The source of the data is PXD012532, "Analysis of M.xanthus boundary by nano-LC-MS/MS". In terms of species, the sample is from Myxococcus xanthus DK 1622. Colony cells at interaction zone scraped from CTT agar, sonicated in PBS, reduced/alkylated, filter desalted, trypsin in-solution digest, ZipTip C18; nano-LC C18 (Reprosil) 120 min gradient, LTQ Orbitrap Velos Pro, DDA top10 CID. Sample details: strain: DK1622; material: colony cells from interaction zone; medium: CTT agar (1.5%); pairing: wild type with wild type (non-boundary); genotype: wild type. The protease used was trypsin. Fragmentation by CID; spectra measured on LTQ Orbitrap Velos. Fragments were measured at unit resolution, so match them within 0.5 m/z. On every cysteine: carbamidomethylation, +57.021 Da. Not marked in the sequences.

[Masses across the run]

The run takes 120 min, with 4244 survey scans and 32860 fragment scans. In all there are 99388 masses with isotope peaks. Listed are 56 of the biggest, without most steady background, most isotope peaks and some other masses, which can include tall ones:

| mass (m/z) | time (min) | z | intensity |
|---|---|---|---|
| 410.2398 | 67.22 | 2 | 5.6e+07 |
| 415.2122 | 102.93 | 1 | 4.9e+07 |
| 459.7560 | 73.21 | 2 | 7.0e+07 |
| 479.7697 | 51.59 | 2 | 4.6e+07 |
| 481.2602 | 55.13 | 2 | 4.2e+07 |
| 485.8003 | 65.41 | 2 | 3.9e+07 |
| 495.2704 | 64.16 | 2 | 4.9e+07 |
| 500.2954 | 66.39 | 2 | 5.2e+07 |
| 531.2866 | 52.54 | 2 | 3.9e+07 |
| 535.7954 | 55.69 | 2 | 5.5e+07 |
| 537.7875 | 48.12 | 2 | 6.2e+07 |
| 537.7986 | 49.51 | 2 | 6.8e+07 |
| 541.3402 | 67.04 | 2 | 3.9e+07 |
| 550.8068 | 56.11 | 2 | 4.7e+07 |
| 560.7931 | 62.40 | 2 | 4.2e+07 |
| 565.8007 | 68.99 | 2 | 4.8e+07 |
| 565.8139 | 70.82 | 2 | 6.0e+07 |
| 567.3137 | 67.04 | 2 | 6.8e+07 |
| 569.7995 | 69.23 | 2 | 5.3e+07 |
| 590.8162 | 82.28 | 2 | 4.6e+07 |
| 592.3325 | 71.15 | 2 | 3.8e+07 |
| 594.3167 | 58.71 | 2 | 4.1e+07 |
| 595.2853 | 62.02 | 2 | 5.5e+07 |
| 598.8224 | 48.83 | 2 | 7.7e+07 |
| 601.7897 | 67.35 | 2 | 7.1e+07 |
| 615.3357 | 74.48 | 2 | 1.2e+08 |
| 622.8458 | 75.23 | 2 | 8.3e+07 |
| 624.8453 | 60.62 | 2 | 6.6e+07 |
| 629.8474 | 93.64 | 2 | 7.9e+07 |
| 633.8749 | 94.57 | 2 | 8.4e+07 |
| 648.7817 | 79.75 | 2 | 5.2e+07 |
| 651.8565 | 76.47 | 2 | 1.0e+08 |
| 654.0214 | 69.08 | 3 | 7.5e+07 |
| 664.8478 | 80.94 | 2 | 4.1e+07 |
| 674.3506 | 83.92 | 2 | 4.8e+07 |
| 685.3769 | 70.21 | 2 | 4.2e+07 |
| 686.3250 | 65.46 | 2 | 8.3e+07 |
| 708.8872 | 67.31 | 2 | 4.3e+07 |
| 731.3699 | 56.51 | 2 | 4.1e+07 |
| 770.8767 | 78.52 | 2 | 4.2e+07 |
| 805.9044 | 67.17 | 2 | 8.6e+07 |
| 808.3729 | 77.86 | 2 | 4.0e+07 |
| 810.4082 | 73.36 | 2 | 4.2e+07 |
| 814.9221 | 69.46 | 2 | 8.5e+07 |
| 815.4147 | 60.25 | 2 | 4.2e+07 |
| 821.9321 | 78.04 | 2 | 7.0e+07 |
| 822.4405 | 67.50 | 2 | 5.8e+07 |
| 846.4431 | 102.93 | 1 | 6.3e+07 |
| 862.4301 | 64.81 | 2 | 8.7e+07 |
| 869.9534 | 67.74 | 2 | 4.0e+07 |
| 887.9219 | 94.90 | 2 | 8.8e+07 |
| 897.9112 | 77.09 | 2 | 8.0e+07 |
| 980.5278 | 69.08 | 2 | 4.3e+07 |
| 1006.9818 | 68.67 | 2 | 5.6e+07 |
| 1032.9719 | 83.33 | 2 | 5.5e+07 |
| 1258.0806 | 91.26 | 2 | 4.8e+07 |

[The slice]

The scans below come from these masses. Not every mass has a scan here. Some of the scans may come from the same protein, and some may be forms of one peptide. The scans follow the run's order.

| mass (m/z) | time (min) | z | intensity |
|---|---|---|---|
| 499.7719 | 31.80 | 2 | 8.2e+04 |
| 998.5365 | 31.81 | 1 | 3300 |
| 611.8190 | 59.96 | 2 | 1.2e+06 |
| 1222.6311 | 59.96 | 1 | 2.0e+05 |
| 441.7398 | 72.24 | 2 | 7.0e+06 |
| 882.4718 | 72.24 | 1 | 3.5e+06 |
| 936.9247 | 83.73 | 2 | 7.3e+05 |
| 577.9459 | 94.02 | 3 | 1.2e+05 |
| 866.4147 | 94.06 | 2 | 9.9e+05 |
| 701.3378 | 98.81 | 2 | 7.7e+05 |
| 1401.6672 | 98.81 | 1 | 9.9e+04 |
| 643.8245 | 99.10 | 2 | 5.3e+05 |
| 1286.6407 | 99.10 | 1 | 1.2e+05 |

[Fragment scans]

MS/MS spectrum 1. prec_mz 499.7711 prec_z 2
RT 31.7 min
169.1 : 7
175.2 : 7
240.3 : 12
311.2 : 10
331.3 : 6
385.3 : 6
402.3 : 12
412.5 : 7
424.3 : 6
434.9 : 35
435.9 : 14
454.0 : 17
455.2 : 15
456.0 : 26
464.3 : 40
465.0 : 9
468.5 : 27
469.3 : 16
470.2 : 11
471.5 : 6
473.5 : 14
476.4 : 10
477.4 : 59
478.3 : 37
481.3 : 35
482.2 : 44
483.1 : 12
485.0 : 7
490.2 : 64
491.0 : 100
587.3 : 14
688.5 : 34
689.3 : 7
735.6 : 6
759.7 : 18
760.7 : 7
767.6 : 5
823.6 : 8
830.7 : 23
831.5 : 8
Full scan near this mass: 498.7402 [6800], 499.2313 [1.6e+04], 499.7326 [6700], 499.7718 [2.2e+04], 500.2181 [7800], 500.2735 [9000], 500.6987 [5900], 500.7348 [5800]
Proposed peptides:
- APAATNAAVGR: confident
Protein: DUF2147 domain-containing protein (MXAN_2208, Q1DA93)
What each peak is:
169.1 : 7 "b2"
175.2 : 7 "y1"
240.3 : 12 "b3"
311.2 : 10 "b4"
331.3 : 6 "y3"
385.3 : 6 "y4-NH3"
402.3 : 12 "y4"
412.5 : 7 "b5"
424.3 : 6 "n/a"
434.9 : 35 "n/a"
435.9 : 14 "n/a"
454.0 : 17 "n/a"
455.2 : 15 "n/a"
456.0 : 26 "n/a"
464.3 : 40 "y10++"
465.0 : 9 "n/a"
468.5 : 27 "n/a"
469.3 : 16 "n/a"
470.2 : 11 "n/a"
471.5 : 6 "n/a"
473.5 : 14 "y5"
476.4 : 10 "n/a"
477.4 : 59 "n/a"
478.3 : 37 "n/a"
481.3 : 35 "n/a"
482.2 : 44 "n/a"
483.1 : 12 "n/a"
485.0 : 7 "n/a"
490.2 : 64 "n/a"
491.0 : 100 "parent-H2O++"
587.3 : 14 "y6"
688.5 : 34 "y7"
689.3 : 7 "y7 M+1"
735.6 : 6 "n/a"
759.7 : 18 "y8"
760.7 : 7 "y8 M+1"
767.6 : 5 "b9"
823.6 : 8 "n/a"
830.7 : 23 "y9"
831.5 : 8 "n/a"

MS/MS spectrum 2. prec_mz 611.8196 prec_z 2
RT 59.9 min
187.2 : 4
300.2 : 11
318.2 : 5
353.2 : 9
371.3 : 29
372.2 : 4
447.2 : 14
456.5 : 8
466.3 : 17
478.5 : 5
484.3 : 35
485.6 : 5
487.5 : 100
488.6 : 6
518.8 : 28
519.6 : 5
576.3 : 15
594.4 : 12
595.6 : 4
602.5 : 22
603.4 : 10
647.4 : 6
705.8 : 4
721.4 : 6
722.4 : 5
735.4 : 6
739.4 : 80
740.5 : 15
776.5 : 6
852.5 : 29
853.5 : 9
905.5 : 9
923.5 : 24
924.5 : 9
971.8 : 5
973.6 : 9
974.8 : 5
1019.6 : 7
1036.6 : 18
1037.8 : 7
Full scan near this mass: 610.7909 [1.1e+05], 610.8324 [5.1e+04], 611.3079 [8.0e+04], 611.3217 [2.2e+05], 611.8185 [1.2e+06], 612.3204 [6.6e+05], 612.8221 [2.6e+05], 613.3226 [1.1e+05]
Proposed peptides:
- SVIAIYEENGK: confident
Protein: DUF2147 domain-containing protein (MXAN_2208, Q1DA93)
What each peak is:
187.2 : 4 "n/a"
300.2 : 11 "b3"
318.2 : 5 "y3"
353.2 : 9 "b4-H2O"
371.3 : 29 "b4"
372.2 : 4 "b4 M+1"
447.2 : 14 "y4"
456.5 : 8 "n/a"
466.3 : 17 "b5-H2O"
478.5 : 5 "n/a"
484.3 : 35 "b5"
485.6 : 5 "n/a"
487.5 : 100 "n/a"
488.6 : 6 "n/a"
518.8 : 28 "y9++"
519.6 : 5 "n/a"
576.3 : 15 "y5"
594.4 : 12 "n/a"
595.6 : 4 "n/a"
602.5 : 22 "n/a"
603.4 : 10 "n/a"
647.4 : 6 "b6"
705.8 : 4 "n/a"
721.4 : 6 "y6-H2O"
722.4 : 5 "n/a"
735.4 : 6 "n/a"
739.4 : 80 "y6"
740.5 : 15 "y6 M+1"
776.5 : 6 "b7"
852.5 : 29 "y7"
853.5 : 9 "y7 M+1"
905.5 : 9 "b8"
923.5 : 24 "y8"
924.5 : 9 "y8 M+1"
971.8 : 5 "n/a"
973.6 : 9 "n/a"
974.8 : 5 "n/a"
1019.6 : 7 "n/a"
1036.6 : 18 "y9"
1037.8 : 7 "n/a"

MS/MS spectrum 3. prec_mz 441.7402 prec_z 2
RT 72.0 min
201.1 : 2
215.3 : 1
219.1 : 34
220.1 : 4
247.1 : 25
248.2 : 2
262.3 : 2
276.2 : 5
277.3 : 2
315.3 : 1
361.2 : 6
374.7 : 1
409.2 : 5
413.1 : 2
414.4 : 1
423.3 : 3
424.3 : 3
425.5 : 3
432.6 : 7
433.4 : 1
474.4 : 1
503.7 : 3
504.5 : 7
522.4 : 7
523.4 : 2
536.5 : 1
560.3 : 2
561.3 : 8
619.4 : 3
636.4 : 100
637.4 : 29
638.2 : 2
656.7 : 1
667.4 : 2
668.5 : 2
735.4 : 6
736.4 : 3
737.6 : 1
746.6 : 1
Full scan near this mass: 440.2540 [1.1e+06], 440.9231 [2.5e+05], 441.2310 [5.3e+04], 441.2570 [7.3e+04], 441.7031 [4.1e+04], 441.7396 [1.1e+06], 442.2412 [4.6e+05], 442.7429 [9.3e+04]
Proposed peptides:
- FVNLFDK: confident
Protein: Outer membrane protein P1 (MXAN_7040, Q1CWS0)
What each peak is:
201.1 : 2 "n/a"
215.3 : 1 "n/a"
219.1 : 34 "a2"
220.1 : 4 "n/a"
247.1 : 25 "b2"
248.2 : 2 "n/a"
262.3 : 2 "y2"
276.2 : 5 "n/a"
277.3 : 2 "n/a"
315.3 : 1 "n/a"
361.2 : 6 "b3"
374.7 : 1 "n/a"
409.2 : 5 "y3"
413.1 : 2 "n/a"
414.4 : 1 "n/a"
423.3 : 3 "n/a"
424.3 : 3 "n/a"
425.5 : 3 "n/a"
432.6 : 7 "n/a"
433.4 : 1 "n/a"
474.4 : 1 "n/a"
503.7 : 3 "n/a"
504.5 : 7 "n/a"
522.4 : 7 "y4"
523.4 : 2 "y4 M+1"
536.5 : 1 "n/a"
560.3 : 2 "n/a"
561.3 : 8 "n/a"
619.4 : 3 "y5-NH3"
636.4 : 100 "y5"
637.4 : 29 "y5 M+1"
638.2 : 2 "n/a"
656.7 : 1 "n/a"
667.4 : 2 "n/a"
668.5 : 2 "n/a"
735.4 : 6 "y6"
736.4 : 3 "b6"
737.6 : 1 "b6 M+1"
746.6 : 1 "n/a"

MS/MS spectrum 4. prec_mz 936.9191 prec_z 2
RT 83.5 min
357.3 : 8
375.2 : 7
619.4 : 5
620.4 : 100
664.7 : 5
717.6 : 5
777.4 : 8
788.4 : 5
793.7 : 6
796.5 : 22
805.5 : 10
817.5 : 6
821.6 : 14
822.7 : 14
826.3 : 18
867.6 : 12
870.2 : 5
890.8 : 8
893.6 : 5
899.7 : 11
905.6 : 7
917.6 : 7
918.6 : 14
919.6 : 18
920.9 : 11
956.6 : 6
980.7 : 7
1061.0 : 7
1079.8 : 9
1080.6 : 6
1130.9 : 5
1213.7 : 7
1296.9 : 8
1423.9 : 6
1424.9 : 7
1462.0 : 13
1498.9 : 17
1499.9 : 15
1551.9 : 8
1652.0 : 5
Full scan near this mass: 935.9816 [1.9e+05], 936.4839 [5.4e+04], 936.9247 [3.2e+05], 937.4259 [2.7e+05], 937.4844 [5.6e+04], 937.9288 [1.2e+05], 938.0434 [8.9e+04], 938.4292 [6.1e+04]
Proposed peptides:
- DSTAPGMTGVYNGTAQVFG: probable
Protein: Outer membrane protein P1 (MXAN_7040, Q1CWS0)
What each peak is:
357.3 : 8 "b4-H2O"
375.2 : 7 "b4"
619.4 : 5 "n/a"
620.4 : 100 "n/a"
664.7 : 5 "n/a"
717.6 : 5 "n/a"
777.4 : 8 "n/a"
788.4 : 5 "n/a"
793.7 : 6 "y8"
796.5 : 22 "n/a"
805.5 : 10 "n/a"
817.5 : 6 "n/a"
821.6 : 14 "n/a"
822.7 : 14 "n/a"
826.3 : 18 "n/a"
867.6 : 12 "n/a"
870.2 : 5 "n/a"
890.8 : 8 "n/a"
893.6 : 5 "n/a"
899.7 : 11 "b10-H2O"
905.6 : 7 "n/a"
917.6 : 7 "b10"
918.6 : 14 "n/a"
919.6 : 18 "n/a"
920.9 : 11 "n/a"
956.6 : 6 "y9"
980.7 : 7 "n/a"
1061.0 : 7 "n/a"
1079.8 : 9 "n/a"
1080.6 : 6 "n/a"
1130.9 : 5 "n/a"
1213.7 : 7 "y12"
1296.9 : 8 "n/a"
1423.9 : 6 "b15"
1424.9 : 7 "b15 M+1"
1462.0 : 13 "n/a"
1498.9 : 17 "y15"
1499.9 : 15 "y15 M+1"
1551.9 : 8 "n/a"
1652.0 : 5 "n/a"

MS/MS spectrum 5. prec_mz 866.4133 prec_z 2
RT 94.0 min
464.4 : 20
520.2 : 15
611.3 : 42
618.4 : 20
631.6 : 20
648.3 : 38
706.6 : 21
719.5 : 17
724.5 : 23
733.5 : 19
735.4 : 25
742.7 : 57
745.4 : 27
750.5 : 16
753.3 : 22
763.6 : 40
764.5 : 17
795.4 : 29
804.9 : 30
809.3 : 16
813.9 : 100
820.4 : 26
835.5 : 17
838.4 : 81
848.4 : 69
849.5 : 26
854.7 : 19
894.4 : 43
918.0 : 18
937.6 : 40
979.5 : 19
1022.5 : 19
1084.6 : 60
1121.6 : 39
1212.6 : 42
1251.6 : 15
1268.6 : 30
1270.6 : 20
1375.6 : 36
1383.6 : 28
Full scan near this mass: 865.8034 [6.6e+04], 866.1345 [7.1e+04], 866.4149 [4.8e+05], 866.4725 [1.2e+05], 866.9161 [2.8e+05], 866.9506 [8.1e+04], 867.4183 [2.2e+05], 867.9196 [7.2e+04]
Proposed peptides:
- VDAAYQFVNLFDKDS: confident
Protein: Outer membrane protein P1 (MXAN_7040, Q1CWS0)
What each peak is:
464.4 : 20 "n/a"
520.2 : 15 "b5"
611.3 : 42 "y5"
618.4 : 20 "n/a"
631.6 : 20 "n/a"
648.3 : 38 "b6"
706.6 : 21 "n/a"
719.5 : 17 "n/a"
724.5 : 23 "n/a"
733.5 : 19 "n/a"
735.4 : 25 "n/a"
742.7 : 57 "n/a"
745.4 : 27 "n/a"
750.5 : 16 "y13-H2O++"
753.3 : 22 "n/a"
763.6 : 40 "n/a"
764.5 : 17 "n/a"
795.4 : 29 "b7"
804.9 : 30 "n/a"
809.3 : 16 "n/a"
813.9 : 100 "b14++"
820.4 : 26 "y7-H2O"
835.5 : 17 "n/a"
838.4 : 81 "y7"
848.4 : 69 "n/a"
849.5 : 26 "n/a"
854.7 : 19 "n/a"
894.4 : 43 "b8"
918.0 : 18 "n/a"
937.6 : 40 "y8"
979.5 : 19 "n/a"
1022.5 : 19 "n/a"
1084.6 : 60 "y9"
1121.6 : 39 "b10"
1212.6 : 42 "y10"
1251.6 : 15 "b11-NH3"
1268.6 : 30 "b11"
1270.6 : 20 "n/a"
1375.6 : 36 "y11"
1383.6 : 28 "b12"

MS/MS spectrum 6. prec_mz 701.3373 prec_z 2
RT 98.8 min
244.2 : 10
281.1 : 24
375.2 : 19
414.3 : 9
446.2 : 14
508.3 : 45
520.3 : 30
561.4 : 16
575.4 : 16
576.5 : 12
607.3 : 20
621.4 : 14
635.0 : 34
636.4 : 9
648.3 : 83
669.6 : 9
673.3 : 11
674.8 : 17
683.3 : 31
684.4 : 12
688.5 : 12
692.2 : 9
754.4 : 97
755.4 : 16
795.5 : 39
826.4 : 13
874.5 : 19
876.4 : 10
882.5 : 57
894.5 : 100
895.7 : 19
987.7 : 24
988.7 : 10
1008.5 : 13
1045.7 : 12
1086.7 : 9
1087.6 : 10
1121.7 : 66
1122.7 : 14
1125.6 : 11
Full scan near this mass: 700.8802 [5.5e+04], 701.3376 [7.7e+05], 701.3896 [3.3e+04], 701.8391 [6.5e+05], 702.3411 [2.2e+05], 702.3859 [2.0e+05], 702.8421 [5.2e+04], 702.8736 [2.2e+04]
Compared with scan 5, the neutral mass is about 330.15 Da lighter. Shared peaks include that scan's b5, b6, b7, b8 and b10. Shifted by that mass: that scan's y5 to 281.1 (y2 here), y7 to 508.3 (y4 here), y8 to 607.3 (y5 here), y9 to 754.4 (y6 here), y10 to 882.5 (y7 here).
Proposed peptides:
- VDAAYQFVNLFD: confident
Protein: Outer membrane protein P1 (MXAN_7040, Q1CWS0)
What each peak is:
244.2 : 10 "n/a"
281.1 : 24 "y2"
375.2 : 19 "n/a"
414.3 : 9 "n/a"
446.2 : 14 "n/a"
508.3 : 45 "y4"
520.3 : 30 "b5"
561.4 : 16 "n/a"
575.4 : 16 "n/a"
576.5 : 12 "n/a"
607.3 : 20 "y5"
621.4 : 14 "n/a"
635.0 : 34 "n/a"
636.4 : 9 "n/a"
648.3 : 83 "b6"
669.6 : 9 "n/a"
673.3 : 11 "n/a"
674.8 : 17 "n/a"
683.3 : 31 "n/a"
684.4 : 12 "n/a"
688.5 : 12 "n/a"
692.2 : 9 "parent-H2O++"
754.4 : 97 "y6"
755.4 : 16 "y6 M+1"
795.5 : 39 "b7"
826.4 : 13 "n/a"
874.5 : 19 "n/a"
876.4 : 10 "b8-H2O"
882.5 : 57 "y7"
894.5 : 100 "b8"
895.7 : 19 "n/a"
987.7 : 24 "n/a"
988.7 : 10 "n/a"
1008.5 : 13 "b9"
1045.7 : 12 "y8"
1086.7 : 9 "n/a"
1087.6 : 10 "n/a"
1121.7 : 66 "b10"
1122.7 : 14 "b10 M+1"
1125.6 : 11 "n/a"

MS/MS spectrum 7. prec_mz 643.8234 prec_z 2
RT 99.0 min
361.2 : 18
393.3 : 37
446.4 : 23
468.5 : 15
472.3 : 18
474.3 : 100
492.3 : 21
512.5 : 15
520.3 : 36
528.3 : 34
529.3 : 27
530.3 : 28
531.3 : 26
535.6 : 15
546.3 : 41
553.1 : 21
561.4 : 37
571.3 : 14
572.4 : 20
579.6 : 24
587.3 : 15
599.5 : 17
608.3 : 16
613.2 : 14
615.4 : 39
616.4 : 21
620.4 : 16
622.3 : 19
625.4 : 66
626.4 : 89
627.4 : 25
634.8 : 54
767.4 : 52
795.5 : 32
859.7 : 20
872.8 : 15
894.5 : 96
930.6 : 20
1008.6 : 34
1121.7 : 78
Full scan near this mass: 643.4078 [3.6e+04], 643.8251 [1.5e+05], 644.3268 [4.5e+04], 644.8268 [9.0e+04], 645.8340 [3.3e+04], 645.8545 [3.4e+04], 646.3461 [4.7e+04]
Relative to scan 6, the neutral mass is about 115.03 Da lighter. Shared peaks include scan 6's b5, b7, b8, b9 and b10. Shifted by that mass: scan 6's y4 to 393.3 (y3 here), y5 to 492.3 (y4 here), y7 to 767.4 (y6 here), y8 to 930.6 (y7 here).
Proposed peptides:
- VDAAYQFVNLF: confident
Protein: Outer membrane protein P1 (MXAN_7040, Q1CWS0)
What each peak is:
361.2 : 18 "n/a"
393.3 : 37 "y3"
446.4 : 23 "n/a"
468.5 : 15 "n/a"
472.3 : 18 "n/a"
474.3 : 100 "y4-H2O"
492.3 : 21 "y4"
512.5 : 15 "n/a"
520.3 : 36 "b5"
528.3 : 34 "n/a"
529.3 : 27 "n/a"
530.3 : 28 "n/a"
531.3 : 26 "n/a"
535.6 : 15 "n/a"
546.3 : 41 "n/a"
553.1 : 21 "n/a"
561.4 : 37 "n/a"
571.3 : 14 "n/a"
572.4 : 20 "n/a"
579.6 : 24 "n/a"
587.3 : 15 "n/a"
599.5 : 17 "n/a"
608.3 : 16 "n/a"
613.2 : 14 "n/a"
615.4 : 39 "n/a"
616.4 : 21 "n/a"
620.4 : 16 "n/a"
622.3 : 19 "n/a"
625.4 : 66 "n/a"
626.4 : 89 "n/a"
627.4 : 25 "n/a"
634.8 : 54 "parent-H2O++"
767.4 : 52 "y6"
795.5 : 32 "b7"
859.7 : 20 "n/a"
872.8 : 15 "n/a"
894.5 : 96 "b8"
930.6 : 20 "y7"
1008.6 : 34 "b9"
1121.7 : 78 "b10"

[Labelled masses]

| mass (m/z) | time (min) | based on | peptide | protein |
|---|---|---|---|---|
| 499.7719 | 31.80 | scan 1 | APAATNAAVGR | DUF2147 domain-containing protein (Q1DA93) |
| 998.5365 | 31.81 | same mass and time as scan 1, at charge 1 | APAATNAAVGR | DUF2147 domain-containing protein (Q1DA93) |
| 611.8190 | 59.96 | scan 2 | SVIAIYEENGK | DUF2147 domain-containing protein (Q1DA93) |
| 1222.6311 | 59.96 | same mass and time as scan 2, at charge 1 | SVIAIYEENGK | DUF2147 domain-containing protein (Q1DA93) |
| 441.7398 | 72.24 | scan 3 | FVNLFDK | Outer membrane protein P1 (Q1CWS0) |
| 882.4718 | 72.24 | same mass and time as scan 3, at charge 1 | FVNLFDK | Outer membrane protein P1 (Q1CWS0) |
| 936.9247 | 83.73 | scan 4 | DSTAPGMTGVYNGTAQVFG | Outer membrane protein P1 (Q1CWS0) |
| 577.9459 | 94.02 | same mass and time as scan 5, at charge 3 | VDAAYQFVNLFDKDS | Outer membrane protein P1 (Q1CWS0) |
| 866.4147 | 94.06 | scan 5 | VDAAYQFVNLFDKDS | Outer membrane protein P1 (Q1CWS0) |
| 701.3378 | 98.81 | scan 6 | VDAAYQFVNLFD | Outer membrane protein P1 (Q1CWS0) |
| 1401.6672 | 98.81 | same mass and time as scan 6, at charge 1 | VDAAYQFVNLFD | Outer membrane protein P1 (Q1CWS0) |
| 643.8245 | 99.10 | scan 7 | VDAAYQFVNLF | Outer membrane protein P1 (Q1CWS0) |
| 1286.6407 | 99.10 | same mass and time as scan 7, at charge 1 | VDAAYQFVNLF | Outer membrane protein P1 (Q1CWS0) |

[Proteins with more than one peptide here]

- Scans 1 and 2: 2 peptides of DUF2147 domain-containing protein (MXAN_2208, Q1DA93). These scans cover residues 26-36 and 49-59 of its 155 residues.
- Scans 3, 4, 5, 6 and 7: 5 peptides of Outer membrane protein P1 (MXAN_7040, Q1CWS0). These scans cover residues 359-390 of its 397 residues.